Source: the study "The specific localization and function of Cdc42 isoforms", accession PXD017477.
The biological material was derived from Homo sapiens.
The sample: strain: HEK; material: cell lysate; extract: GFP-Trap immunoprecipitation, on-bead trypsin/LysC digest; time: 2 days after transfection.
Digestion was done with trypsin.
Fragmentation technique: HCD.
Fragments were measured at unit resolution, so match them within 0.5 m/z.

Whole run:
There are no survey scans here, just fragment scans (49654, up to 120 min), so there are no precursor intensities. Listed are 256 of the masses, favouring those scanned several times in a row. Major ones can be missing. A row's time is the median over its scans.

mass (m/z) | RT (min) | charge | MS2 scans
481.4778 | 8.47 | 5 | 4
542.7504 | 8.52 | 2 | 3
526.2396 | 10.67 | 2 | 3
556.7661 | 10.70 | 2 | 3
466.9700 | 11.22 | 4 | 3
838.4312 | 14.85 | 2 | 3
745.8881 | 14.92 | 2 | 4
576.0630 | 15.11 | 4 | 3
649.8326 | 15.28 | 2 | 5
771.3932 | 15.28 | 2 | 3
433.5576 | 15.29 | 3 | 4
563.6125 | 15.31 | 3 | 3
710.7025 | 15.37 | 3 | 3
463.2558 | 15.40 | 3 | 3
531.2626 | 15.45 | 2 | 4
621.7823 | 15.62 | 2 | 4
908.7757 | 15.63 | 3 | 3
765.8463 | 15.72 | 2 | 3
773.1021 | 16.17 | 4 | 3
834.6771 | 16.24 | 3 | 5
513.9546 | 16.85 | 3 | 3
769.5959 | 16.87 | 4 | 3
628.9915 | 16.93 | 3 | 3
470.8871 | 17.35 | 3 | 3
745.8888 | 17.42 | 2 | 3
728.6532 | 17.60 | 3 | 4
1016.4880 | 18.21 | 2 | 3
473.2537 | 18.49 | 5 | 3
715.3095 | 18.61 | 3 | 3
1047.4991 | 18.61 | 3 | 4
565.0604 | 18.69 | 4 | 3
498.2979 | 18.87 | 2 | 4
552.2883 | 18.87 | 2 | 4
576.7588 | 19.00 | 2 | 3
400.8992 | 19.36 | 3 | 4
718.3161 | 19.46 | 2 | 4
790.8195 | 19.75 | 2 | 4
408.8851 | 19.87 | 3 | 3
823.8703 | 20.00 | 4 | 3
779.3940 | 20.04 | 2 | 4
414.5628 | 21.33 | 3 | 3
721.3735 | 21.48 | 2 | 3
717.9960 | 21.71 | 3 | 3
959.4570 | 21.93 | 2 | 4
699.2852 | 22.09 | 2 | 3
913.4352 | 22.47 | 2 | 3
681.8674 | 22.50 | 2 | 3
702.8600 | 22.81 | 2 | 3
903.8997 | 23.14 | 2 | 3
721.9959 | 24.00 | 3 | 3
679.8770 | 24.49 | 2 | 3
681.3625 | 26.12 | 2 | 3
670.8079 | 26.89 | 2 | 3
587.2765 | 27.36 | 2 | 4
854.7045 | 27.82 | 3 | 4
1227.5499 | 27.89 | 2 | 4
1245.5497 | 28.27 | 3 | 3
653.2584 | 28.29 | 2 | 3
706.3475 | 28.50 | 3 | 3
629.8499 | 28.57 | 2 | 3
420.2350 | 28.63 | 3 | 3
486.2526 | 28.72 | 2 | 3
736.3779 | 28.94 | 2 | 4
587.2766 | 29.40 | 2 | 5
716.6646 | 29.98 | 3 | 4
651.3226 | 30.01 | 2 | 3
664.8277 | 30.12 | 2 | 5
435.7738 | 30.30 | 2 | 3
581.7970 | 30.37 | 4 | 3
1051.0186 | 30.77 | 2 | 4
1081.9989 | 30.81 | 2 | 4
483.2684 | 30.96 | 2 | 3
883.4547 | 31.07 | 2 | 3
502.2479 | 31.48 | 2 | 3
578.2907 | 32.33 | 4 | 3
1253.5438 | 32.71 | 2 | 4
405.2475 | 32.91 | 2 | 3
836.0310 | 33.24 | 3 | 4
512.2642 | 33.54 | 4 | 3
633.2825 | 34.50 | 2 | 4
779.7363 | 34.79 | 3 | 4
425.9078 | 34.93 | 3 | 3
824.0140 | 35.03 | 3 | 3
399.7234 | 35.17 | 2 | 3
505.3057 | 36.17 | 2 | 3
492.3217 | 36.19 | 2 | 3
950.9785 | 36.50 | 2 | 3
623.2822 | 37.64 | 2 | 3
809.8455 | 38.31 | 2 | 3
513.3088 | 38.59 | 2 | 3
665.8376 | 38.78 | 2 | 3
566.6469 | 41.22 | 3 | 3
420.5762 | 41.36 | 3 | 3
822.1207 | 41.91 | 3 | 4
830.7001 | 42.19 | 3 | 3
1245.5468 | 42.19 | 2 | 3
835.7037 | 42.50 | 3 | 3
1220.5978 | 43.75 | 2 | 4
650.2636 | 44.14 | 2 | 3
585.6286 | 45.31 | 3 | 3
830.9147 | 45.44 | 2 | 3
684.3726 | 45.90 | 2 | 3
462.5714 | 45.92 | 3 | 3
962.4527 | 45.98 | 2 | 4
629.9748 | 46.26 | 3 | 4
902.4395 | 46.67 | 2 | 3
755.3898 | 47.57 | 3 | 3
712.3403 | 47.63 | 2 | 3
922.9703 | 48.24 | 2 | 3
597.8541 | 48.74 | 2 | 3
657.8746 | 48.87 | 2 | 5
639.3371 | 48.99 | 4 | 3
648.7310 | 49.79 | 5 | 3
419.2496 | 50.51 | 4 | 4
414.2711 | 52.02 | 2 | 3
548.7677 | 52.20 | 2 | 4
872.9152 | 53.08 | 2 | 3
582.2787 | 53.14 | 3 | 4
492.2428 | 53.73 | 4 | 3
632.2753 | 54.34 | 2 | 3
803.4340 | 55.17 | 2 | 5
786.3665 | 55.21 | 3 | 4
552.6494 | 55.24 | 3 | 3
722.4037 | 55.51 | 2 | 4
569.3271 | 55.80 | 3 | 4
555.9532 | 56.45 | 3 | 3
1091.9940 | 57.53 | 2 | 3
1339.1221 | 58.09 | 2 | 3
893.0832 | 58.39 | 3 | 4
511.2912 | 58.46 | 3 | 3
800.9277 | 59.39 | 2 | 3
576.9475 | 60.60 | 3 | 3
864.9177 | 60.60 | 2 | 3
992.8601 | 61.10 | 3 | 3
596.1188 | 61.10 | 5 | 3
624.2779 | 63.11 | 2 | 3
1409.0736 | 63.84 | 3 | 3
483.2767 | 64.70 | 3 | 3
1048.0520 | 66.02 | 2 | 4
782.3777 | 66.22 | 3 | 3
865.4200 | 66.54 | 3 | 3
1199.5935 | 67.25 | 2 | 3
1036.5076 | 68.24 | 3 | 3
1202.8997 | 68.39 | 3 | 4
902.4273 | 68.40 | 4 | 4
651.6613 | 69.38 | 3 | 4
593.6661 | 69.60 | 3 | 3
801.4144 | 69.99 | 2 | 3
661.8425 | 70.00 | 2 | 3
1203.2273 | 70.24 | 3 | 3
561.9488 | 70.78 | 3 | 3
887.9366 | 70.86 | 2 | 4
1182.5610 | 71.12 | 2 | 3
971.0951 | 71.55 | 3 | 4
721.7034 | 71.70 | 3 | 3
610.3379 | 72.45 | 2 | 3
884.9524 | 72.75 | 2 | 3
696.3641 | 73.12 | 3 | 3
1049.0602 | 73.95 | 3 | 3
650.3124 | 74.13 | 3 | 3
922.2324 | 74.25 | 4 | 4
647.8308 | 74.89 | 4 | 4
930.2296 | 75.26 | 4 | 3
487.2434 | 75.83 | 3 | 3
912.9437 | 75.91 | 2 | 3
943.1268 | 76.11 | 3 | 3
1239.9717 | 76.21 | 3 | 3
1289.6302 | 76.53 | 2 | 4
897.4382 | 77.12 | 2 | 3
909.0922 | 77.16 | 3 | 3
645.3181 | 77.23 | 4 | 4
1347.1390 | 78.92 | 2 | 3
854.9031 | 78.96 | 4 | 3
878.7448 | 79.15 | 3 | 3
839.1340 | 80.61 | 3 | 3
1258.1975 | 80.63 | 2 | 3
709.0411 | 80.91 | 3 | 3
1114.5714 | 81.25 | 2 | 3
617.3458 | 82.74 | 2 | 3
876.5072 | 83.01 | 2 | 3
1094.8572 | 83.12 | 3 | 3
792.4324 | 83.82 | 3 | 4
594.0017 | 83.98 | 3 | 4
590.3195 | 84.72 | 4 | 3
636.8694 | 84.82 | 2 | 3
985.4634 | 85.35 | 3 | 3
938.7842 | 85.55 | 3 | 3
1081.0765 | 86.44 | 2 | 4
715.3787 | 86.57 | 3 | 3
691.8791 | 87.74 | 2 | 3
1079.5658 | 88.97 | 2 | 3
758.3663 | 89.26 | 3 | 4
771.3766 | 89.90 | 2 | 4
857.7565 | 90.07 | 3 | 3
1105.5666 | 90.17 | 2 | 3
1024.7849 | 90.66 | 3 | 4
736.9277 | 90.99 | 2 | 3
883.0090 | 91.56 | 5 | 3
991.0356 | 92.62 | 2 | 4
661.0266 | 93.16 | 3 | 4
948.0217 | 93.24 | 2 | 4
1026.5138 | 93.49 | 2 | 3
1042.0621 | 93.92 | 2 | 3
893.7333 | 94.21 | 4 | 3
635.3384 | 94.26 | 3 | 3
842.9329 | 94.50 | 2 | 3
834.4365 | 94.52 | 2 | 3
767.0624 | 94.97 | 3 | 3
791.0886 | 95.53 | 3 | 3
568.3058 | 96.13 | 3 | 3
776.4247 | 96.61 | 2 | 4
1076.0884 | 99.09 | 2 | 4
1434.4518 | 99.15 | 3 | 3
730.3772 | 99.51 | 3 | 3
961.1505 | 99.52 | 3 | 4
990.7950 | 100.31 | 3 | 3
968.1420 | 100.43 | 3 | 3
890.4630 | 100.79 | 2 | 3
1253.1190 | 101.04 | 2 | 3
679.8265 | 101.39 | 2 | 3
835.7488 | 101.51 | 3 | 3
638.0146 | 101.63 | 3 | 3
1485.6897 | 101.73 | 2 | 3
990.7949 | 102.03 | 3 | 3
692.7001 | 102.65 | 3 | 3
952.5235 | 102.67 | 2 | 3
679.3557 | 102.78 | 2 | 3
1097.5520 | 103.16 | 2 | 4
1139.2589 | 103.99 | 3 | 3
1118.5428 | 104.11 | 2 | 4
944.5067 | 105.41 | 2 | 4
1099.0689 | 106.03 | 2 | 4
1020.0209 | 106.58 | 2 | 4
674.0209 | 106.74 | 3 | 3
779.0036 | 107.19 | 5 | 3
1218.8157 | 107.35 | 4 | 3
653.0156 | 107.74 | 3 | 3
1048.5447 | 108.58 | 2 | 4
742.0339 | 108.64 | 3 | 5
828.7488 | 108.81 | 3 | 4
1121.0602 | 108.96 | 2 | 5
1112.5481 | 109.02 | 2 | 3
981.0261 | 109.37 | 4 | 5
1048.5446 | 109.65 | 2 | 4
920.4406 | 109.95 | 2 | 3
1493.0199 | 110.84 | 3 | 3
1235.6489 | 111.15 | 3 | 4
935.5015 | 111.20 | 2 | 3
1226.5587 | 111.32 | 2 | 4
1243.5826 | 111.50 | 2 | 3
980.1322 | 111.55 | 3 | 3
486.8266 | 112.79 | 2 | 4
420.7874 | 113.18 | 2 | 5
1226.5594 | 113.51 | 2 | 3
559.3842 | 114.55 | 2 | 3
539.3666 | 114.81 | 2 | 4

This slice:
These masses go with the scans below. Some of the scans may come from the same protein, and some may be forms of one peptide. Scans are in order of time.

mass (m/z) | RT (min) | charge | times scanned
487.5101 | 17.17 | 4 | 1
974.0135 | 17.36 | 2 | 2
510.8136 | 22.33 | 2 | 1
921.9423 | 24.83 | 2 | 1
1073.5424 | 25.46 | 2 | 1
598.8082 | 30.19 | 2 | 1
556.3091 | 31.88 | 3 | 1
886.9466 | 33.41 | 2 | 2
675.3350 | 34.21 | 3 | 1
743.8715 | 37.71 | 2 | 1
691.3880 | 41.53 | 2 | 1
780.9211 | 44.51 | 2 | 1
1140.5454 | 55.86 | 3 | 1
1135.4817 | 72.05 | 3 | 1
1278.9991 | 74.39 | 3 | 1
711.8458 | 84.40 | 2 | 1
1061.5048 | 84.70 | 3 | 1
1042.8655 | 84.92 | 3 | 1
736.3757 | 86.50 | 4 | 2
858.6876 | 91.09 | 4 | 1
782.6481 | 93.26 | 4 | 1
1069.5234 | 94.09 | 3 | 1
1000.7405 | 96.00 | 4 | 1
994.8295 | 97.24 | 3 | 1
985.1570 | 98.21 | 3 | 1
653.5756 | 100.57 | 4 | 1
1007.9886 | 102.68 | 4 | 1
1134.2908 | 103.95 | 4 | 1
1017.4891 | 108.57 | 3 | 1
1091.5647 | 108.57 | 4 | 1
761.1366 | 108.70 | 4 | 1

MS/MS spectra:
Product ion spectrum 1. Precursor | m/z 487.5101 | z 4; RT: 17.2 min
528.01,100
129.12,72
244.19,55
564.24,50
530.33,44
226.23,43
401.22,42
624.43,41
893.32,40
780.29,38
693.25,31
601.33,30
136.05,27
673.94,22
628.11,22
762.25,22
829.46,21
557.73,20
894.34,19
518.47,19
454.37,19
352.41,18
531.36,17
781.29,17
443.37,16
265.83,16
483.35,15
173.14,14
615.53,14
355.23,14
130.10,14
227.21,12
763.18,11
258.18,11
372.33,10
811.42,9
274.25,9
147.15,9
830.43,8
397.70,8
Interpreted peaks: a1 or y1-18 at 129.12, imm Y at 136.05, y1 at 147.15, y2-18 at 226.23, y2 at 244.19, a2 at 258.18, y5^2 at 265.83, y10^3 at 352.41, y3-17 at 355.23, y3 at 372.33, b3 at 401.22, y4 at 443.37, parent-18^4 at 483.35, y10^2 at 528.01, y5 at 530.33, y5 isotope at 531.36, b4 at 564.24, y6 at 601.33, b10-18^2 at 615.53, b10^2 at 624.43, y12^2 at 628.11, b11^2 at 673.94, b5 at 693.25, b6-18 at 762.25, b6-18 isotope at 763.18, b6 at 780.29, b6 isotope at 781.29, y8-18 at 811.42, y8 at 829.46, y8 isotope at 830.43, b7 at 893.32, b7 isotope at 894.34
Leading candidate: REDYESLPKEVASAKPK
Match confidence: 0.99
Source protein: Deoxynucleoside triphosphate triphosphohydrolase SAMHD1 (SAMHD1, Q9Y3Z3)

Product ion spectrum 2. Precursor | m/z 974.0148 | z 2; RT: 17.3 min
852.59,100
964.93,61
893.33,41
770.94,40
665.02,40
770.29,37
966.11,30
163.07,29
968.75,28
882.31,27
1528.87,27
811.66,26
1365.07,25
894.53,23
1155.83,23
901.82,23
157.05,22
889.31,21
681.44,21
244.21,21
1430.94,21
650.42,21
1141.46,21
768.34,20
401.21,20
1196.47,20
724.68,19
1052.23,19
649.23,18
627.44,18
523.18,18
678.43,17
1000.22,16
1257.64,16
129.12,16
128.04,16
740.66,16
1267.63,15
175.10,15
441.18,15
Same neutral mass as scan 1, in a different charge state and at about the same time. Recurring here: that scan's b3, b7 and y2.
Interpreted peaks: a1 or y1-18 at 129.12, y2 at 244.21, b3 at 401.21, b15^2 at 852.59, b7 at 893.33, parent-18^2 at 964.93, y14-18 at 1528.87
Leading candidate: REDYESLPKEVASAKPK
Match confidence: 0.90
Source protein: Deoxynucleoside triphosphate triphosphohydrolase SAMHD1 (SAMHD1, Q9Y3Z3)

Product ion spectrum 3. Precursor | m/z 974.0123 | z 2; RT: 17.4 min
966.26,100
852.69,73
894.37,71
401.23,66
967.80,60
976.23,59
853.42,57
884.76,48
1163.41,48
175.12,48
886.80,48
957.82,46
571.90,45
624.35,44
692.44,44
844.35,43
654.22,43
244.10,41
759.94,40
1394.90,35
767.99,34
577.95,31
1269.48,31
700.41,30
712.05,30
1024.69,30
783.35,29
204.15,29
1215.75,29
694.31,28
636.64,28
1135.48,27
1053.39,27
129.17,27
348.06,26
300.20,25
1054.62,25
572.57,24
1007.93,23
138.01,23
Same neutral mass as scan 1, in a different charge state and at about the same time. Shared peaks include scan 1's b3, b10^2 and y2.
Interpreted peaks: a1 or y1-18 at 129.17, y2 at 244.10, b3 at 401.23, b10^2 at 624.35, y13^2 at 692.44, y7 at 700.41, b15^2 at 852.69, y9 at 957.82
Leading candidate: REDYESLPKEVASAKPK
Match confidence: 0.90
Source protein: Deoxynucleoside triphosphate triphosphohydrolase SAMHD1 (SAMHD1, Q9Y3Z3)

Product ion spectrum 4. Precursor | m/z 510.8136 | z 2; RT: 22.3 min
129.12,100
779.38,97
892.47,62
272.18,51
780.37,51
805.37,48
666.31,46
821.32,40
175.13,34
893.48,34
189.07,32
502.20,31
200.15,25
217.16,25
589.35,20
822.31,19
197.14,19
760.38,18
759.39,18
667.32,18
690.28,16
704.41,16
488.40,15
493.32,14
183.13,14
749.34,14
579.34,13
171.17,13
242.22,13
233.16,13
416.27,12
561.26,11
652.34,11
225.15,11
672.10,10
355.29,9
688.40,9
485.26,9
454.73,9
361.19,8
Interpreted peaks: y1 at 175.13, b2-17 at 225.15, b2 at 242.22, b3 at 355.29, y3 at 416.27, parent-18^2 at 502.20, y4 at 579.34, y5 at 666.31, y5 isotope at 667.32, y6 at 779.38, y6 isotope at 780.37, y7 at 892.47, y7 isotope at 893.48
Leading candidate: KLLSYIQR
Match confidence: 0.99
Source protein: Deoxynucleoside triphosphate triphosphohydrolase SAMHD1 (SAMHD1, Q9Y3Z3)

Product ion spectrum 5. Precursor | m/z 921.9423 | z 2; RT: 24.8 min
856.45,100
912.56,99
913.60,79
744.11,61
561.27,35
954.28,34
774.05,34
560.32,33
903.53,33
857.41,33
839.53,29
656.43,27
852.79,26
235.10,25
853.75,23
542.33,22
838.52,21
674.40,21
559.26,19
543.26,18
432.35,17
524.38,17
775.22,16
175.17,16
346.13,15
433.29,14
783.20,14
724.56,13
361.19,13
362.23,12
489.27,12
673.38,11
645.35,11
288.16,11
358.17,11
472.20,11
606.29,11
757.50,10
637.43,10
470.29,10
Interpreted peaks: y1 at 175.17, y2 at 288.16, b4 at 524.38, b5-18 at 637.43, y11^2 at 724.56, y6-18 at 757.50, b6 at 783.20, b7 at 912.56
Leading candidate: HEEQMKERQTEELR
Match confidence: 0.99
Source protein: Coiled-coil domain-containing protein 181 (CCDC181, Q5TID7)

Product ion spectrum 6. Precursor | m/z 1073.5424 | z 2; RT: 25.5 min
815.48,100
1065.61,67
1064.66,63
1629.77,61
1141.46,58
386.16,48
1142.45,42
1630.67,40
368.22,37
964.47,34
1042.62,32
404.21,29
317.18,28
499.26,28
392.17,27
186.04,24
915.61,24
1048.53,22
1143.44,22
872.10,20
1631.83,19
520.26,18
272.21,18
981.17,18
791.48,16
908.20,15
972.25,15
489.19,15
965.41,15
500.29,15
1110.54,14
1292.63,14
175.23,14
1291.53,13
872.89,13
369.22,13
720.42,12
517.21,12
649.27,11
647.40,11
Interpreted peaks: b2 at 186.04, b3 or y3-18 at 317.18, b4-18 at 386.16, y4 at 392.17, b4 at 404.21, a5 at 489.19, b5-18 at 499.26, b5 at 517.21, y5 at 520.26, y6 at 649.27, y7 at 720.42, y8 at 791.48, y15^2 at 815.48, y16^2 at 872.10, y17^2 at 915.61, y18^2 at 981.17, y10 at 1048.53, parent-18^2 at 1064.66, y12 at 1291.53, y15 at 1629.77, y15 isotope at 1630.67
Leading candidate: NAMSLPQLNEKEAAEKGTSK
Match confidence: 0.99
Source protein: Cdc42 effector protein 4 (CDC42EP4, Q9H3Q1)

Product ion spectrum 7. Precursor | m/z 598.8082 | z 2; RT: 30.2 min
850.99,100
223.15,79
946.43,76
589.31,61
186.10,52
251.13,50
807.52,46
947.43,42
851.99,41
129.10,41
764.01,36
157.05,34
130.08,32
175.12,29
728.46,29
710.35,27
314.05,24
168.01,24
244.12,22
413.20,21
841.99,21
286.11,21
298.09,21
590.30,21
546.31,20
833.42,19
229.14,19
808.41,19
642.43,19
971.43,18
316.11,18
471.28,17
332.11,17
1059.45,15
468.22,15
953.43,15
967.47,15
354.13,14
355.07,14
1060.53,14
Interpreted peaks: y1-18 at 157.05, y1 at 175.12, a2 at 223.15, b2 at 251.13, y5 at 589.31, y7 at 833.42, y8 at 946.43, y8 isotope at 947.43, y9 at 1059.45
Leading candidate: HIIEDPCTLR
Match confidence: 0.90
Source protein: E3 ubiquitin-protein ligase HUWE1 (HUWE1, Q7Z6Z7)

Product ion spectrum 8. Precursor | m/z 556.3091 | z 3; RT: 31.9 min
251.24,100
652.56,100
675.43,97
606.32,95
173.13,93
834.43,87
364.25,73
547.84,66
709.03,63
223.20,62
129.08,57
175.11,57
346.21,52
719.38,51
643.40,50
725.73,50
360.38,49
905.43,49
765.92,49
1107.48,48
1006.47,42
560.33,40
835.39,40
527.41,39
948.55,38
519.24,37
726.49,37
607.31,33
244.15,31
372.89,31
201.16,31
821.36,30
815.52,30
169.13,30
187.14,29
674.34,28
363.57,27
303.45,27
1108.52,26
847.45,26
Interpreted peaks: y1 at 175.11, a2 at 223.20, b2 at 251.24, y5^2 at 303.45, b3-18 at 346.21, y6^2 at 360.38, b3 at 364.25, y4 at 519.24, b5 at 560.33, y5 at 606.32, y5 isotope at 607.31, b6-18 or y12-18^2 at 643.40, y12^2 at 652.56, b13-17^2 at 674.34, y13^2 at 709.03, y6 at 719.38, y14^2 at 765.92, b8-18 at 815.52, y7 at 834.43, y7 isotope at 835.39, y8 at 905.43, b9 at 948.55, y9 at 1006.47, y10 at 1107.48, y10 isotope at 1108.52
Leading candidate: HLLPVTTADLSSKER
Match confidence: 0.99
Source protein: Solute carrier family 35 member E1 (SLC35E1, Q96K37)

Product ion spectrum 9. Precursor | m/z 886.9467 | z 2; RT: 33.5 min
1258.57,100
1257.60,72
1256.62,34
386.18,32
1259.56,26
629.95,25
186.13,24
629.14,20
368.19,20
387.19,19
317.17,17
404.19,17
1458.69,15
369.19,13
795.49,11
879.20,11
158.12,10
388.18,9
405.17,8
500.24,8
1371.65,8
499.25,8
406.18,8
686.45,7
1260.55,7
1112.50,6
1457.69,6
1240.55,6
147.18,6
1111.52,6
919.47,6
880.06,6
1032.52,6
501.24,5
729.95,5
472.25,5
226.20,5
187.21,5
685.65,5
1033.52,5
Against scan 6, this peptide measures about 373.19 Da lighter. The peaks in common include scan 6's b2 and b4. Moved by the same mass, divided by the ion's charge: scan 6's y5 to 147.18 (y1 here), y15 to 1256.62 (y11 here), y15^2 to 629.14 (y11^2 here), y16^2 to 685.65 (y12^2 here).
Interpreted peaks: y1 at 147.18, a2 at 158.12, b2 at 186.13, b3 at 317.17, b4-18 at 386.18, b4 at 404.19, b5-18 at 499.25, b5-17 at 500.24, y11^2 at 629.14, y12^2 at 685.65, y11 at 1256.62
Leading candidate: NAMSLPQLNEKEAAEK
Match confidence: 0.90
Source protein: Cdc42 effector protein 4 (CDC42EP4, Q9H3Q1)

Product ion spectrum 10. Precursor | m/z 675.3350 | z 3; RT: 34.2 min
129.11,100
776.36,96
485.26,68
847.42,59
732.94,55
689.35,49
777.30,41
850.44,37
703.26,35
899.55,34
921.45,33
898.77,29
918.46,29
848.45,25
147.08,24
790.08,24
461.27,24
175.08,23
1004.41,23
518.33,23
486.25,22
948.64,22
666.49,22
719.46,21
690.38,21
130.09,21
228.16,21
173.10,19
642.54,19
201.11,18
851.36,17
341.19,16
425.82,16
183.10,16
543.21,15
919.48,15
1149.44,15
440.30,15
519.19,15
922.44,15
Interpreted peaks: y1-18 at 129.11, y1 at 147.08, y2-17 at 201.11, b2 at 228.16, y10^3 at 341.19, y8^2 at 425.82, y4 or y9^2 at 461.27, y5 at 518.33, b10-18^2 or b5-17 at 543.21, y7 at 703.26, y14^2 at 732.94, y15^2 at 790.08, y8 at 850.44, y8 isotope at 851.36, y17^2 at 898.77, y9 at 921.45, y9 isotope at 922.44, y18^2 at 948.64, b9 at 1004.41
Leading candidate: KVFANPEDCVAFGKGENAK
Match confidence: 0.90
Source protein: Microsomal glutathione S-transferase 1 (MGST1, P10620)

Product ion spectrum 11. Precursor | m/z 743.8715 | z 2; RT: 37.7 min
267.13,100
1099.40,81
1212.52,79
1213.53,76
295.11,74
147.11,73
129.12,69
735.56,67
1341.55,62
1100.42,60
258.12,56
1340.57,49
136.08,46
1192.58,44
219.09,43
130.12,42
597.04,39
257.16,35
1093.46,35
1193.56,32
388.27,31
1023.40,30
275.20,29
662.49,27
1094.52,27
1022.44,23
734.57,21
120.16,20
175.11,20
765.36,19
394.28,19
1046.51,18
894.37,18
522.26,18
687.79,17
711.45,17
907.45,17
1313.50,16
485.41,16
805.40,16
Interpreted peaks: imm F at 120.16, y1-18 at 129.12, y1 at 147.11, y2-18 at 257.16, y2-17 at 258.12, a2 at 267.13, y2 at 275.20, b2 at 295.11, y3 at 388.27, b3 at 394.28, y10^2 at 597.04, y11^2 at 662.49, y7 at 907.45, y8 at 1022.44, y9 at 1093.46, y9 isotope at 1094.52, b9 at 1099.40, b9 isotope at 1100.42, y10 at 1192.58, y10 isotope at 1193.56, b10 at 1212.52, b10 isotope at 1213.53, b11 at 1340.57
Leading candidate: YMVADRFSELQK
Match confidence: 0.99
Source protein: Serine/threonine-protein phosphatase 2A 65 kDa regulatory subunit A beta isoform (PPP2R1B, P30154)

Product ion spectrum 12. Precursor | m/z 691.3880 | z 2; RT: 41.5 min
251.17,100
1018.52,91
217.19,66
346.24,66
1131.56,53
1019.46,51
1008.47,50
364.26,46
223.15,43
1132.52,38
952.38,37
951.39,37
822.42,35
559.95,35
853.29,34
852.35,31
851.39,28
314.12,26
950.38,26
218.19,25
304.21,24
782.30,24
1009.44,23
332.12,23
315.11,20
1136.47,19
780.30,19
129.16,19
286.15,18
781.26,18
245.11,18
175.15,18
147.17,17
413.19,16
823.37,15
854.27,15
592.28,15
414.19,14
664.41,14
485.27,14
Relative to scan 8, this peptide measures about 285.14 Da lighter. Shared peaks include that scan's b2 and b3. Shifted by that mass: that scan's y10 to 822.42 (y8 here).
Interpreted peaks: y1-18 at 129.16, y1 at 147.17, a2 at 223.15, b2 at 251.17, y3-17 at 304.21, b3-18 at 346.24, b3 at 364.26, y8 at 822.42, y8 isotope at 823.37, y10 at 1018.52, y10 isotope at 1019.46, y11 at 1131.56, y11 isotope at 1132.52
Leading candidate: HLLPVTTADLSSK
Match confidence: 0.90
Source protein: Solute carrier family 35 member E1 (SLC35E1, Q96K37)

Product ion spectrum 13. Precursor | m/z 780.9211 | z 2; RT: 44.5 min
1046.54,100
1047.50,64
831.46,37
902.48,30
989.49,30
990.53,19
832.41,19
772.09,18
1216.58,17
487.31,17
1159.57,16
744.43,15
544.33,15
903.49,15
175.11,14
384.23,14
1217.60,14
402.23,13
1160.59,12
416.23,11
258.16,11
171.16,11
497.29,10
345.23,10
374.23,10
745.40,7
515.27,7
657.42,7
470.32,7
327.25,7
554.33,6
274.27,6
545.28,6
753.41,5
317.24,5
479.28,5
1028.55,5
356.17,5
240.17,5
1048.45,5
Interpreted peaks: b2 at 171.16, y1 at 175.11, b3-18 at 240.17, b3 at 258.16, y2 at 274.27, a4 at 317.24, y3 or b4 at 345.23, a5 at 374.23, b5-18 at 384.23, b5 at 402.23, y4 at 416.23, a6 at 487.31, b6-18 at 497.29, b6 at 515.27, y5 at 544.33, y5 isotope at 545.28, b7-18 at 554.33, y6 at 657.42, y7 at 744.43, y7 isotope at 745.40, parent-18^2 at 772.09, y8 at 831.46, y8 isotope at 832.41, y9 at 902.48, y9 isotope at 903.49, y10 at 989.49, y10 isotope at 990.53, y11-18 at 1028.55, y11 at 1046.54, y11 isotope at 1047.50, y12 at 1159.57, y12 isotope at 1160.59, b14 or y13 at 1216.58
Leading candidate: LGSSGLGSASSIQAAVR
Match confidence: 0.99
Source protein: E3 ubiquitin-protein ligase HUWE1 (HUWE1, Q7Z6Z7)

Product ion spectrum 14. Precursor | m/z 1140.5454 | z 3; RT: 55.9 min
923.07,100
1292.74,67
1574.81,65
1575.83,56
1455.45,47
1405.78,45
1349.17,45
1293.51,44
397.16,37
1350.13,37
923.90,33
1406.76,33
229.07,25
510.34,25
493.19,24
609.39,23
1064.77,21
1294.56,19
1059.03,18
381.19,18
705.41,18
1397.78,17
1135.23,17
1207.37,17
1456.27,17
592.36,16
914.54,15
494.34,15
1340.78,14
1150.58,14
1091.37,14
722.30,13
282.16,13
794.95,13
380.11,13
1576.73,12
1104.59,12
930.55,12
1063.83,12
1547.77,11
Interpreted peaks: b2 at 229.07, b4-17 at 380.11, b4 at 397.16, y4 at 493.19, b5 at 510.34, b6-17 at 592.36, b6 at 609.39, b7-17 at 705.41, b7 at 722.30, y30^3 at 1064.77, y11 at 1091.37, y21^2 at 1150.58, y22^2 at 1207.37, y24^2 at 1292.74, y25-18^2 at 1340.78, y26^2 at 1405.78, y27^2 or b28-18^2 at 1455.45, y29^2 at 1547.77
Leading candidate: NNPAIVIIGNNGQIHYDHQ[+0.9840]NDGASQALASCQR
Match confidence: 0.20
Not ruled out: NNPAIVIIGNN[+0.9840]GQIHYDHQNDGASQALASCQR [0.15]; NNPAIVIIGNNGQ[+0.9840]IHYDHQNDGASQALASCQR [0.15]; NNPAIVIIGNNGQIHYDHQN[+0.9840]DGASQALASCQR [0.15]; something else [0.35]
The fragments leave the site open.
Source protein: Protein ERGIC-53 (LMAN1, P49257), if the peptide is right

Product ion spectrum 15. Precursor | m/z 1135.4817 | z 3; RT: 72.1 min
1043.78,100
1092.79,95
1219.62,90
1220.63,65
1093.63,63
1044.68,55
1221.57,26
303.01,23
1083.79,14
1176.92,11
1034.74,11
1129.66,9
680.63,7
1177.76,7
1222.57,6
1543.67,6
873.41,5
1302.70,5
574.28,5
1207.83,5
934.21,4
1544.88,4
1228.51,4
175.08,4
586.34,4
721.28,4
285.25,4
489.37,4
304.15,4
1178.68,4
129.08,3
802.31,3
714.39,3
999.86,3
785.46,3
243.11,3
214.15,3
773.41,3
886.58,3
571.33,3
Interpreted peaks: y1-18 at 129.08, b2-18 at 214.15, b5-18 at 571.33, y5 at 574.28, y6 at 721.28, b7-18 at 773.41, y30^3 at 1092.79, parent-18^3 at 1129.66, y10 at 1207.83, b13-18 at 1302.70
Leading candidate: QCLEDSDAGASNEYDSSPAAWNKEDFPWSGK
Match confidence: 0.60
Not ruled out: something else [0.40]
Source protein: ATP-dependent DNA helicase Q1 (RECQL, P46063), if the peptide is right

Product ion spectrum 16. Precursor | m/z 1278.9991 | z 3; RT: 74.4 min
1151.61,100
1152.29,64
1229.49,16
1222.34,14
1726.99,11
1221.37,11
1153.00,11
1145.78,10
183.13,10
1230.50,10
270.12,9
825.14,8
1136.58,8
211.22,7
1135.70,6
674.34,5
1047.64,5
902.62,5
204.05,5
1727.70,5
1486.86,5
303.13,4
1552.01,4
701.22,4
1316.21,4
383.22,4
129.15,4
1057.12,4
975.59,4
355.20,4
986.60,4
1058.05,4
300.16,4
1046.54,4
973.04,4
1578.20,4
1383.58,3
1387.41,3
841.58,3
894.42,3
Interpreted peaks: b4-18^2 at 183.13, b3 at 270.12, a4 at 355.20, b4 at 383.22, y6 at 701.22, y15^2 at 825.14, y18^2 at 973.04, b11-18 at 1047.64, y11 at 1229.49, y11 isotope at 1230.50, y28^2 at 1486.86, y33^2 at 1726.99
Leading candidate: TAPLPPASQTTPLQMALN[Deamidated]GKPAPPPQSQSPEVEQLGR
Match confidence: 0.25
Not ruled out: TAPLPPASQTTPLQMALNGKPAPPPQSQSPEVEQLGR isolated at M+1 [0.20]; TAPLPPASQTTPLQ[Deamidated]MALNGKPAPPPQSQSPEVEQLGR [0.05]; something else [0.50]
Source protein: Nuclear pore complex protein Nup98-Nup96 (NUP98, P52948), if the peptide is right

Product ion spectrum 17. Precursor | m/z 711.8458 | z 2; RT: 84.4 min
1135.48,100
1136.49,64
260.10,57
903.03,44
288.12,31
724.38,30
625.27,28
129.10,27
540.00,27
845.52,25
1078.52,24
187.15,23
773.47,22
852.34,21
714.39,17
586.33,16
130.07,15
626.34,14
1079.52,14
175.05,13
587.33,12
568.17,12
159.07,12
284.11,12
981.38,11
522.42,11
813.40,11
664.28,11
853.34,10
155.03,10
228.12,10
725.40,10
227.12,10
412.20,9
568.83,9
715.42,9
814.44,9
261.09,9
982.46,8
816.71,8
Interpreted peaks: imm W at 159.07, y1 at 175.05, a2 at 260.10, y2 or b2 at 288.12, y9^2 at 540.00, y10^2 at 568.17, y5 at 625.27, y5 isotope at 626.34, y6 at 724.38, y6 isotope at 725.40, y7 at 852.34, y7 isotope at 853.34, y8 at 981.38, y8 isotope at 982.46, y9 at 1078.52, y9 isotope at 1079.52, y10 at 1135.48, y10 isotope at 1136.49
Leading candidate: TWGPEQVCSFLR
Match confidence: 0.90
Source protein: Deoxynucleoside triphosphate triphosphohydrolase SAMHD1 (SAMHD1, Q9Y3Z3)

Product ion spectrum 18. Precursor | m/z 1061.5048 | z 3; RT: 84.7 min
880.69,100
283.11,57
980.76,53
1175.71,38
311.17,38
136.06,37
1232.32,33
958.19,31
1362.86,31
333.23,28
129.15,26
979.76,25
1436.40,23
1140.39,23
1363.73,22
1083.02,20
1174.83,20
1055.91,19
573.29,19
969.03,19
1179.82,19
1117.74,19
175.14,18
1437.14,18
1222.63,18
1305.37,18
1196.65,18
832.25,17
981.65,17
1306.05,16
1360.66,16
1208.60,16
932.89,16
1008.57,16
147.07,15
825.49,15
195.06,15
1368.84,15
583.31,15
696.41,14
Interpreted peaks: y1-18 at 129.15, imm Y at 136.06, y1 at 147.07, a2 at 283.11, b2 at 311.17, y2 at 333.23, b4 at 573.29, y4 at 583.31, y5 at 696.41, y23^3 at 958.19, y18^2 at 1117.74, y20-18^2 at 1222.63, y21^2 at 1305.37, y22^2 at 1362.86, b22^2 at 1368.84, y23^2 at 1436.40
Leading candidate: YFFDFLDEQAEKHNIQDEDTIHIWK isolated at M+1
Match confidence: 0.85
Not ruled out: something else [0.15]
Source protein: Plexin-B2 (PLXNB2, O15031)

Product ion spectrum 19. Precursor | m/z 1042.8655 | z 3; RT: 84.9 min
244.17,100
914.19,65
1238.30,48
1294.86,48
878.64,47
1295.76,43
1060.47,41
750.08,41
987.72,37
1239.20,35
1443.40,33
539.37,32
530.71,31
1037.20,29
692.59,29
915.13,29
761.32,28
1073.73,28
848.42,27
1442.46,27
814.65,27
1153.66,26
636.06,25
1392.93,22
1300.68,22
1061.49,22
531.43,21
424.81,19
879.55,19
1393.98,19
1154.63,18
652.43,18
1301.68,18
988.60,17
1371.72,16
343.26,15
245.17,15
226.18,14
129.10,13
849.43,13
Interpreted peaks: a1 or y1-18 at 129.10, y2-18 at 226.18, y2 at 244.17, y3 at 343.26, b9^2 at 424.81, b11^2 at 530.71, y5 at 539.37, b13^2 at 636.06, y6 at 652.43, b14^2 at 692.59, b15^2 at 750.08, b8 at 761.32, b16^2 at 814.65, b9 at 848.42, b9 isotope at 849.43, b17^2 at 878.64, b18^2 at 914.19, b19^2 at 987.72, parent-18^3 at 1037.20, b11 at 1060.47, b11 isotope at 1061.49, b21^2 at 1073.73, y11 at 1153.66, y11 isotope at 1154.63, b24^2 at 1238.30, b25^2 at 1294.86, y12 at 1300.68, y12 isotope at 1301.68, y13 at 1371.72, b27^2 at 1392.93, b28^2 at 1442.46
Leading candidate: RNGAAGPHSPDPLLDEQAFGDLTDLPVVPK
Match confidence: 0.99
Source protein: Cdc42 effector protein 4 (CDC42EP4, Q9H3Q1)

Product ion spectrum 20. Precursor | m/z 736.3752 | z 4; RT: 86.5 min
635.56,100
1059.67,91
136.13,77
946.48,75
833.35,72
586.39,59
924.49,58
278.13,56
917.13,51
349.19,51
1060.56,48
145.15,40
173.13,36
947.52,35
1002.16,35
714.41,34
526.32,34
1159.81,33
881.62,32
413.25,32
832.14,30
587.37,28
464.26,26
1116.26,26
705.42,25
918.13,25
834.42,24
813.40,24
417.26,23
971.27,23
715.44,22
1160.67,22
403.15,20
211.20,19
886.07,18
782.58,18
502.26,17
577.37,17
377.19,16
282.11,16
Interpreted peaks: imm Y at 136.13, b2 at 278.13, b3 at 349.19, y13^2 at 782.58, y14^2 at 832.14, y15^2 at 881.62, y16^2 at 917.13, y18^2 at 1002.16, y19^2 at 1059.67, y20^2 at 1116.26, y21^2 at 1159.81
Leading candidate: YNALYSLDGLAVVNVKDNPPMKDMFK
Match confidence: 0.90
Source protein: Exocyst complex component 8 (EXOC8, Q8IYI6)

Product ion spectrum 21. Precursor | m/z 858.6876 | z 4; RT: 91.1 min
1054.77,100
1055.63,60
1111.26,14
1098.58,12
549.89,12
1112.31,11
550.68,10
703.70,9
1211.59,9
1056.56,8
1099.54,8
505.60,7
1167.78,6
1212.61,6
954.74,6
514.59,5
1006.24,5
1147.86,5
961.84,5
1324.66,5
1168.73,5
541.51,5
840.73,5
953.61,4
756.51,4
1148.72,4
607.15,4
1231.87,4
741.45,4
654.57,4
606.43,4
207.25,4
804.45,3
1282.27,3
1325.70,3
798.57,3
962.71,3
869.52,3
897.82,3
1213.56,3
Interpreted peaks: b10^2 at 549.89, b11^2 at 606.43, b6 at 756.51, y8 at 804.45, y15^2 at 840.73, b7 at 869.52, y16^2 at 897.82, y17^2 at 954.74, y18^2 at 1006.24, y19^2 at 1054.77, b10 at 1098.58, b10 isotope at 1099.54, y20^2 at 1111.26, y21^2 at 1167.78, b11 at 1211.59, b11 isotope at 1212.61, y23^2 at 1231.87, y24^2 at 1282.27, b12 at 1324.66, b12 isotope at 1325.70
Leading candidate: NIRENEITGALLPCLDESRFENLGVSSLGER
Match confidence: 0.90
Source protein: Deoxynucleoside triphosphate triphosphohydrolase SAMHD1 (SAMHD1, Q9Y3Z3)

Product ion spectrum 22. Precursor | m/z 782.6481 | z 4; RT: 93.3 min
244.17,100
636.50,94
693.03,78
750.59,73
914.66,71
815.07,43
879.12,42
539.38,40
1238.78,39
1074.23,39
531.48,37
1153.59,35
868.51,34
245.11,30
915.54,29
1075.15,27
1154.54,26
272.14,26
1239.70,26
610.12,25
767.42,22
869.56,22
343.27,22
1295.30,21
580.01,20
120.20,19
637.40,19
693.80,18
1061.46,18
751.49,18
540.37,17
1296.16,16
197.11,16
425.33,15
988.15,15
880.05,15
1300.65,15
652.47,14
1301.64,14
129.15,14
Compared with scan 19, the neutral mass is about 0.99 Da heavier. Recurring here: scan 19's b21^2, b24^2, b25^2, y2, y3, y5, y6 and y11.
Interpreted peaks: imm F at 120.20, a1 or y1-18 at 129.15, y2 at 244.17, b2 at 272.14, y3 at 343.27, y4-17 or b9^2 at 425.33, b11^2 at 531.48, y5 at 539.38, y5 isotope at 540.37, b12^2 at 580.01, b18^3 at 610.12, b13^2 at 636.50, y6 at 652.47, b14^2 at 693.03, b15^2 or y14^2 at 750.59, y7 at 767.42, y15^2 or b16^2 at 815.07, y8 at 868.51, y8 isotope at 869.56, b17^2 at 879.12, b18^2 at 914.66, b19^2 at 988.15, b11 at 1061.46, b21^2 at 1074.23, y11 at 1153.59, y11 isotope at 1154.54, b24^2 at 1238.78, b25^2 at 1295.30, y12 or y24^2 at 1300.65
Leading candidate: RN[Deamidated]GAAGPHSPDPLLDEQAFGDLTDLPVVPK
Match confidence: 0.90
Source protein: Cdc42 effector protein 4 (CDC42EP4, Q9H3Q1)

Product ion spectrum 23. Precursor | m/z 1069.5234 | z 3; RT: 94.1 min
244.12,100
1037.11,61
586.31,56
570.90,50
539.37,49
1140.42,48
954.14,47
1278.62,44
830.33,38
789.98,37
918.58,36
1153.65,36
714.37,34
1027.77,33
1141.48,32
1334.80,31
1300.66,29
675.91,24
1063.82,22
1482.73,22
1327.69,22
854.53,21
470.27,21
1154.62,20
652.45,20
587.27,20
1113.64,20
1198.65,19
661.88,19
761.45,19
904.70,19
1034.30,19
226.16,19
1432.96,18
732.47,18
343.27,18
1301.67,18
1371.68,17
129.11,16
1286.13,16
Compared with scan 19, this peptide measures about 79.97 Da heavier. The peaks in common include scan 19's b8, y2, y3, y5, y6, y11, y12 and y13. Moved by the same mass, divided by the ion's charge: scan 19's b11 to 1140.42, b11^2 to 570.90, b13^2 to 675.91, b14^2 to 732.47, b15^2 to 789.98.
Interpreted peaks: a1 or y1-18 at 129.11, y2-18 at 226.16, y2 at 244.12, y3 at 343.27, b5 at 470.27, y5 at 539.37, b11^2 at 570.90, y6 at 652.45, b13^2 at 675.91, b14^2 at 732.47, b8 at 761.45, b15^2 at 789.98, b9-98 at 830.33, b16^2 at 854.53, b17^2 at 918.58, b18^2 at 954.14, b19^2 at 1027.77, y19^2 at 1034.30, parent-98^3 at 1037.11, parent-18^3 at 1063.82, b21^2 at 1113.64, b11 at 1140.42, b11 isotope at 1141.48, y11 at 1153.65, y11 isotope at 1154.62, y12 at 1300.66, y12 isotope at 1301.67, b25^2 at 1334.80, y13 at 1371.68, b27^2 at 1432.96
Leading candidate: RNGAAGPHS[Phospho]PDPLLDEQAFGDLTDLPVVPK
Match confidence: 0.98
Source protein: Cdc42 effector protein 4 (CDC42EP4, Q9H3Q1)

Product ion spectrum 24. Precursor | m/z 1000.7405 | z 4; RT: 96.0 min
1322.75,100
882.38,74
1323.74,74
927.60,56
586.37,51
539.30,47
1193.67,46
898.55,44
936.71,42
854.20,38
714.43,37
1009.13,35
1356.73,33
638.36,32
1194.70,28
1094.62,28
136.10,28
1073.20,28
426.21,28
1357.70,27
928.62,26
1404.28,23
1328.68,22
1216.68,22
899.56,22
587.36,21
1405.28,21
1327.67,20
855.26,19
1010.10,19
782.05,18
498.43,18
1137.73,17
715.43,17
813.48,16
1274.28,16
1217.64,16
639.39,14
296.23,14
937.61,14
Interpreted peaks: imm Y at 136.10, b3-18 at 296.23, b9^2 at 498.43, y14^2 at 782.05, b15^2 at 813.48, y16^2 at 854.20, y24^3 at 882.38, b8 at 898.55, b8 isotope at 899.56, y17^2 at 927.60, y25^3 at 936.71, y18^2 at 1009.13, y19^2 at 1073.20, b10 at 1094.62, y20^2 at 1137.73, b11 at 1193.67, b11 isotope at 1194.70, y22^2 at 1216.68, y23^2 at 1274.28, y24^2 at 1322.75, a12 at 1328.68, b12 at 1356.73, b12 isotope at 1357.70, y25^2 at 1404.28
Leading candidate: SLLDRLTVPVVYPDGTEQYFGSPSDMASTAENIRDR
Match confidence: 0.90
Source protein: SEC14 domain and spectrin repeat-containing protein 1 (SESTD1, Q86VW0)

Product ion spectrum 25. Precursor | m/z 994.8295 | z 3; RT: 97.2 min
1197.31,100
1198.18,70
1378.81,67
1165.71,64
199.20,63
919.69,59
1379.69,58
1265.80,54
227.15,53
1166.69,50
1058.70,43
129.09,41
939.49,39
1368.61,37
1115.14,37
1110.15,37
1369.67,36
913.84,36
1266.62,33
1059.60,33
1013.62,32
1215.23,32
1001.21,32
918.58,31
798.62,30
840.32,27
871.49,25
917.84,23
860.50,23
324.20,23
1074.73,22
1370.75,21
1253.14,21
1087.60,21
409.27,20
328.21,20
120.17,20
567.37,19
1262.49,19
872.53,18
Interpreted peaks: imm F at 120.17, y1-18 at 129.09, a2 at 199.20, b2 at 227.15, b3 at 324.20, y8 at 840.32, y25^3 at 919.69, y9 at 939.49, y18^2 at 1001.21, b18-18^2 at 1013.62, y19^2 at 1058.70, y20^2 at 1115.14, y21^2 at 1165.71, b21^2 at 1197.31, y22^2 at 1215.23, y23^2 at 1265.80, y25^2 at 1378.81
Leading candidate: LLPETVTIDSERNPSEYVVCFLGGSEK
Match confidence: 0.90
Source protein: Protein Njmu-R1 (C17orf75, Q9HAS0)

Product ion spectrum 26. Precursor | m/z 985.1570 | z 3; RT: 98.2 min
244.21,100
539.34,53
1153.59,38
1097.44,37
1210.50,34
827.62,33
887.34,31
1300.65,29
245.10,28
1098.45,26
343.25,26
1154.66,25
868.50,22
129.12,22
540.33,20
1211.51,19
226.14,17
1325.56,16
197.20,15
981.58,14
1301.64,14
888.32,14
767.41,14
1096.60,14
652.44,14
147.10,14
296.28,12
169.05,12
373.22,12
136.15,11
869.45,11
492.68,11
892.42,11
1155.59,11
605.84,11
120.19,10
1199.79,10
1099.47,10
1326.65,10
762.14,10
Against scan 19, this peptide measures about 173.13 Da lighter. Shared peaks include that scan's y2, y3, y5, y6, y11 and y12. Moved by the same mass, divided by the ion's charge: that scan's b11 to 887.34 (b10 here), b14^2 to 605.84 (b13^2 here), b18^2 to 827.62 (b17^2 here).
Interpreted peaks: imm F at 120.19, y1-18 at 129.12, y1 at 147.10, b3 or y2-18 at 226.14, y2 at 244.21, y3 at 343.25, b11^2 at 492.68, y5 at 539.34, y5 isotope at 540.33, b13^2 at 605.84, y6 at 652.44, y7 at 767.41, b17^2 at 827.62, y8 at 868.50, y8 isotope at 869.45, b10 at 887.34, b10 isotope at 888.32, y9 at 981.58, y10 at 1096.60, b12 at 1097.44, b12 isotope at 1098.45, y11 at 1153.59, y11 isotope at 1154.66, b13 at 1210.50, b13 isotope at 1211.51, y12 at 1300.65, y12 isotope at 1301.64, b14 at 1325.56, b14 isotope at 1326.65
Leading candidate: N[Ammonia-loss]GAAGPHSPDPLLDEQAFGDLTDLPVVPK
Match confidence: 0.65
Not ruled out: something else [0.35]
Source protein: Cdc42 effector protein 4 (CDC42EP4, Q9H3Q1), if the peptide is right

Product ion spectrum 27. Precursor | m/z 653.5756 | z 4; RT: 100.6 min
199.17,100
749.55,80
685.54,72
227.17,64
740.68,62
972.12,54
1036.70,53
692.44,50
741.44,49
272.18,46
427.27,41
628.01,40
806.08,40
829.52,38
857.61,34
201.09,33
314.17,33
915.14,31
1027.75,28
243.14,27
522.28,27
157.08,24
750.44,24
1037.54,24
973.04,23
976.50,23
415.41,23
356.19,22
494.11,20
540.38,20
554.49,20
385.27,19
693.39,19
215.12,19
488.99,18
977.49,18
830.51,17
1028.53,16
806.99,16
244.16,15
Interpreted peaks: y1-18 at 157.08, a2 at 199.17, b2 at 227.17, y2 at 272.18, b3 at 356.19, y3 at 385.27, y7^2 at 415.41, b4 at 427.27, y8^2 at 488.99, y4 at 522.28, b5 at 540.38, y9^2 at 554.49, y10^2 at 628.01, y11^2 at 685.54, y6 at 692.44, y6 isotope at 693.39, y12^2 at 749.55, y13^2 at 806.08, y7 at 829.52, y7 isotope at 830.51, y14^2 at 857.61, y15^2 at 915.14, y16^2 at 972.12, y8 at 976.50, y8 isotope at 977.49, y17^2 at 1036.70
Leading candidate: ILEAIENDCIQDFMFHGIHLPR
Match confidence: 0.90
Source protein: Condensin-2 complex subunit G2 (NCAPG2, Q86XI2)

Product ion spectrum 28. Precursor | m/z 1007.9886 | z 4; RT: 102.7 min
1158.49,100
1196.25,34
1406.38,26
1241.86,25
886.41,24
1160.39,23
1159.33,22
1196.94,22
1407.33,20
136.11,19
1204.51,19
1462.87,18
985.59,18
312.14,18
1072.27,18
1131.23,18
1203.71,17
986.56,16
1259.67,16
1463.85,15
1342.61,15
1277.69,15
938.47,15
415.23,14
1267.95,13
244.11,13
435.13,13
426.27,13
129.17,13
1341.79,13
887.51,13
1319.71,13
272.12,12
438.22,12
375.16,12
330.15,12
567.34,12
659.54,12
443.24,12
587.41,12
Interpreted peaks: y1-18 at 129.17, imm Y at 136.11, b4-18 at 312.14, b4 at 330.15, a5 at 415.23, b5-17 at 426.27, y3 at 438.22, b5 at 443.24, y19^2 at 1160.39, y30^3 at 1196.25, y20^2 at 1241.86, y22^2 at 1341.79, y23^2 at 1406.38, y24^2 at 1462.87
Leading candidate: NGTGINPYCALIEEAYGLDKIEFLQSHENQEIYQK isolated at M+1
Match confidence: 0.45
Not ruled out: NGTGINPYCALIEEAYGLDKIEFLQSHEN[+0.9840]QEIYQK [0.10]; NGTGINPYCALIEEAYGLDKIEFLQSHENQ[+0.9840]EIYQK [0.10]; NGTGINPYCALIEEAYGLDKIEFLQ[+0.9840]SHENQEIYQK [0.10]; something else [0.25]
Source protein: Importin subunit alpha-5 (KPNA1, P52294), if the peptide is right

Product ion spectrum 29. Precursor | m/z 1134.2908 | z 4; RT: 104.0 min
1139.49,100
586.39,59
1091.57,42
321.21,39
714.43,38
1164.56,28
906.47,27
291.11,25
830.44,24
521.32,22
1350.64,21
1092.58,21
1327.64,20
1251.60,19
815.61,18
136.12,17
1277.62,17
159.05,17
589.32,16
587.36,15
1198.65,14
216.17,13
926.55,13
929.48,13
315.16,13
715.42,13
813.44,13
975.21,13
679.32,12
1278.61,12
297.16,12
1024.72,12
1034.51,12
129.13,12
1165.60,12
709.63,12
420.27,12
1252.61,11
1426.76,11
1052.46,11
Interpreted peaks: -
Leading candidate: no reliable match

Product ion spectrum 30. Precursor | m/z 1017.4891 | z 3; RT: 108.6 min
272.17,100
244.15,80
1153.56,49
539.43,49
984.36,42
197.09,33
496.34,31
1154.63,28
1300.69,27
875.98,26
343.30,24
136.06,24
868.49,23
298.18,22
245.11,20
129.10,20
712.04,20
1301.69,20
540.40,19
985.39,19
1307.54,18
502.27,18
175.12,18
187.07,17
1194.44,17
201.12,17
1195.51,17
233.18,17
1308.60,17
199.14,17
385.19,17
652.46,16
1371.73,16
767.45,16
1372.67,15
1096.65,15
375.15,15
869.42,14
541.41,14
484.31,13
Against scan 23, the neutral mass is about 156.10 Da lighter. The peaks in common include that scan's y2, y3, y5, y6, y11, y12 and y13. Shifted by that mass, divided by the ion's charge: that scan's b11 to 984.36 (b10 here), b15^2 to 712.04 (b14^2 here), b18^2 to 875.98 (b17^2 here).
Interpreted peaks: y1-18 at 129.10, y2 at 244.15, y3 at 343.30, y5 at 539.43, y5 isotope at 540.40, y6 at 652.46, b14^2 at 712.04, y7 at 767.45, y8 at 868.49, y8 isotope at 869.42, b17^2 at 875.98, b10 at 984.36, b10 isotope at 985.39, y10 at 1096.65, y11 at 1153.56, y11 isotope at 1154.63, b12 at 1194.44, y12 at 1300.69, y12 isotope at 1301.69, b13 at 1307.54, b13 isotope at 1308.60, y13 at 1371.73, y13 isotope at 1372.67
Leading candidate: NGAAGPHS[Phospho]PDPLLDEQAFGDLTDLPVVPK
Match confidence: 0.75
Not ruled out: something else [0.25]
Source protein: Cdc42 effector protein 4 (CDC42EP4, Q9H3Q1), if the peptide is right

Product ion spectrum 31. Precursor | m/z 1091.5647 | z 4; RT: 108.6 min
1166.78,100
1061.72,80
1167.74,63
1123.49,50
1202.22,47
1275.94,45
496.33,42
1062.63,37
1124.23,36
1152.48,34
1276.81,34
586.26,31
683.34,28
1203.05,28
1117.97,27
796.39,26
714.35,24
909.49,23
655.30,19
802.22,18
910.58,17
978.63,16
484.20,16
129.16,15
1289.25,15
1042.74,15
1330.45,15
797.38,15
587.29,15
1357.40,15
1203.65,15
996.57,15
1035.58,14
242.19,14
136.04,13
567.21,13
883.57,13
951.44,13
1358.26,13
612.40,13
Interpreted peaks: y1-18 or y2-18^2 at 129.16, imm Y at 136.04, b3 at 242.19, b5 at 484.20, b6 at 612.40, a7 at 655.30, b7 at 683.34, b8 at 796.39, b8 isotope at 797.38, b9 at 909.49, b9 isotope at 910.58, b10-18 at 978.63, b10 at 996.57, y18^2 at 1061.72, y30^3 at 1123.49, y31^3 at 1152.48, y20^2 at 1166.78, y21^2 at 1202.22, y22^2 at 1275.94, y11 at 1330.45, y23^2 at 1357.40
Leading candidate: LAGLEQAILSPGQNSGNYFAPIPLEDHAENKVDILEMLQK
Match confidence: 0.90
Source protein: Eukaryotic translation initiation factor 4E transporter (EIF4ENIF1, Q9NRA8)

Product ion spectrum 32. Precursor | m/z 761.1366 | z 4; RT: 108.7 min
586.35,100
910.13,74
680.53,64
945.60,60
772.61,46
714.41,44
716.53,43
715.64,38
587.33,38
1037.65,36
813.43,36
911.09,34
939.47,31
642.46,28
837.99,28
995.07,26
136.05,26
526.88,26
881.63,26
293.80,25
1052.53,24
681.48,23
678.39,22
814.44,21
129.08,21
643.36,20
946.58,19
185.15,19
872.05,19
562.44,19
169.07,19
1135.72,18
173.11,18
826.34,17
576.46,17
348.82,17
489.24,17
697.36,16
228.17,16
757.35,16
Interpreted peaks: y1-18 at 129.08, imm Y at 136.05, b9^2 at 526.88, b10^2 at 576.46, y13^2 at 680.53, y15^2 at 772.61, b7 at 826.34, y16^2 at 837.99, y17^2 at 881.63, y18^2 at 910.13, b8 at 939.47, y19^2 at 945.60, y20^2 at 995.07, b9 at 1052.53
Leading candidate: YADTLFDILVAGSMLAPGGTRIDDGDKTK isolated at M+1
Match confidence: 0.40
Not ruled out: something else [0.60]
Source protein: eIF5-mimic protein 1 (BZW2, Q9Y6E2), if the peptide is right

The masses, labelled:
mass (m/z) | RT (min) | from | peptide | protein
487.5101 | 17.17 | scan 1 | REDYESLPKEVASAKPK | SAMHD1
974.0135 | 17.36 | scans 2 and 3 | REDYESLPKEVASAKPK | SAMHD1
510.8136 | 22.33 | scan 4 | KLLSYIQR | SAMHD1
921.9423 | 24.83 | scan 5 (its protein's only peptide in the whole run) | HEEQMKERQTEELR | CCDC181 (rests on one peptide)
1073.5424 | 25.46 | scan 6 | NAMSLPQLNEKEAAEKGTSK | CDC42EP4
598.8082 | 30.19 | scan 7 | HIIEDPCTLR | HUWE1
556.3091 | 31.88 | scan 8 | HLLPVTTADLSSKER | SLC35E1
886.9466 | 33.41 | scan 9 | NAMSLPQLNEKEAAEK | CDC42EP4
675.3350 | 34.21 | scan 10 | KVFANPEDCVAFGKGENAK | MGST1
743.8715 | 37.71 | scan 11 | YMVADRFSELQK | PPP2R1B
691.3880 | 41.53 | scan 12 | HLLPVTTADLSSK | SLC35E1
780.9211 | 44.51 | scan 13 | LGSSGLGSASSIQAAVR | HUWE1
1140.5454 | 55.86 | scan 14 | NNPAIVIIGNNGQIHYDHQ[+0.9840]NDGASQALASCQR (only a guess) | LMAN1, if the peptide is right
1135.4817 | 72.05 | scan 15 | QCLEDSDAGASNEYDSSPAAWNKEDFPWSGK (uncertain) | RECQL, if the peptide is right
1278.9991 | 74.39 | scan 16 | TAPLPPASQTTPLQMALN[Deamidated]GKPAPPPQSQSPEVEQLGR (only a guess) | NUP98, if the peptide is right
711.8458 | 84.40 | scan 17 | TWGPEQVCSFLR | SAMHD1
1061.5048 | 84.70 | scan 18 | YFFDFLDEQAEKHNIQDEDTIHIWK isolated at M+1 | PLXNB2
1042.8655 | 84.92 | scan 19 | RNGAAGPHSPDPLLDEQAFGDLTDLPVVPK | CDC42EP4
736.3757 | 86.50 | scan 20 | YNALYSLDGLAVVNVKDNPPMKDMFK | EXOC8
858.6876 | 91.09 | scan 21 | NIRENEITGALLPCLDESRFENLGVSSLGER | SAMHD1
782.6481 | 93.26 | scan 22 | RN[Deamidated]GAAGPHSPDPLLDEQAFGDLTDLPVVPK | CDC42EP4
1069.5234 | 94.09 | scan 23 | RNGAAGPHS[Phospho]PDPLLDEQAFGDLTDLPVVPK | CDC42EP4
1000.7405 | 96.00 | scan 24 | SLLDRLTVPVVYPDGTEQYFGSPSDMASTAENIRDR | SESTD1
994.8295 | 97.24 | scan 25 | LLPETVTIDSERNPSEYVVCFLGGSEK | C17orf75
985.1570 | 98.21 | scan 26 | N[Ammonia-loss]GAAGPHSPDPLLDEQAFGDLTDLPVVPK (uncertain) | CDC42EP4, if the peptide is right
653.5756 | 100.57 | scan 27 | ILEAIENDCIQDFMFHGIHLPR | NCAPG2
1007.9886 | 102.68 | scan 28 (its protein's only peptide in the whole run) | NGTGINPYCALIEEAYGLDKIEFLQSHENQEIYQK isolated at M+1 (only a guess) | KPNA1, if the peptide is right (rests on one peptide)
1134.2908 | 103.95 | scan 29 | unassigned | -
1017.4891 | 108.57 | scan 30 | NGAAGPHS[Phospho]PDPLLDEQAFGDLTDLPVVPK (uncertain) | CDC42EP4, if the peptide is right
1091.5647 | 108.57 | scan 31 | LAGLEQAILSPGQNSGNYFAPIPLEDHAENKVDILEMLQK | EIF4ENIF1
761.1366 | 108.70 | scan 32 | YADTLFDILVAGSMLAPGGTRIDDGDKTK isolated at M+1 (only a guess) | BZW2, if the peptide is right

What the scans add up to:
- Scans 1, 2, 3, 4, 17 and 21: 4 peptides of Deoxynucleoside triphosphate triphosphohydrolase SAMHD1 (SAMHD1, Q9Y3Z3). These scans cover residues 44-55, 67-97, 99-106 and 470-486 of its 626 residues.
- Scans 6, 9, 19, 22 and 23: 3 peptides of Cdc42 effector protein 4 (CDC42EP4, Q9H3Q1). These scans cover residues 115-134 and 166-195 of its 356 residues. Scans 26 and 30 may belong here too.
- Scans 7 and 13: 2 peptides of E3 ubiquitin-protein ligase HUWE1 (HUWE1, Q7Z6Z7). These scans cover residues 1826-1835 and 3750-3766 of its 4374 residues.
- Scans 8 and 12: 2 peptides of Solute carrier family 35 member E1 (SLC35E1, Q96K37). These scans cover residues 346-360 of its 410 residues.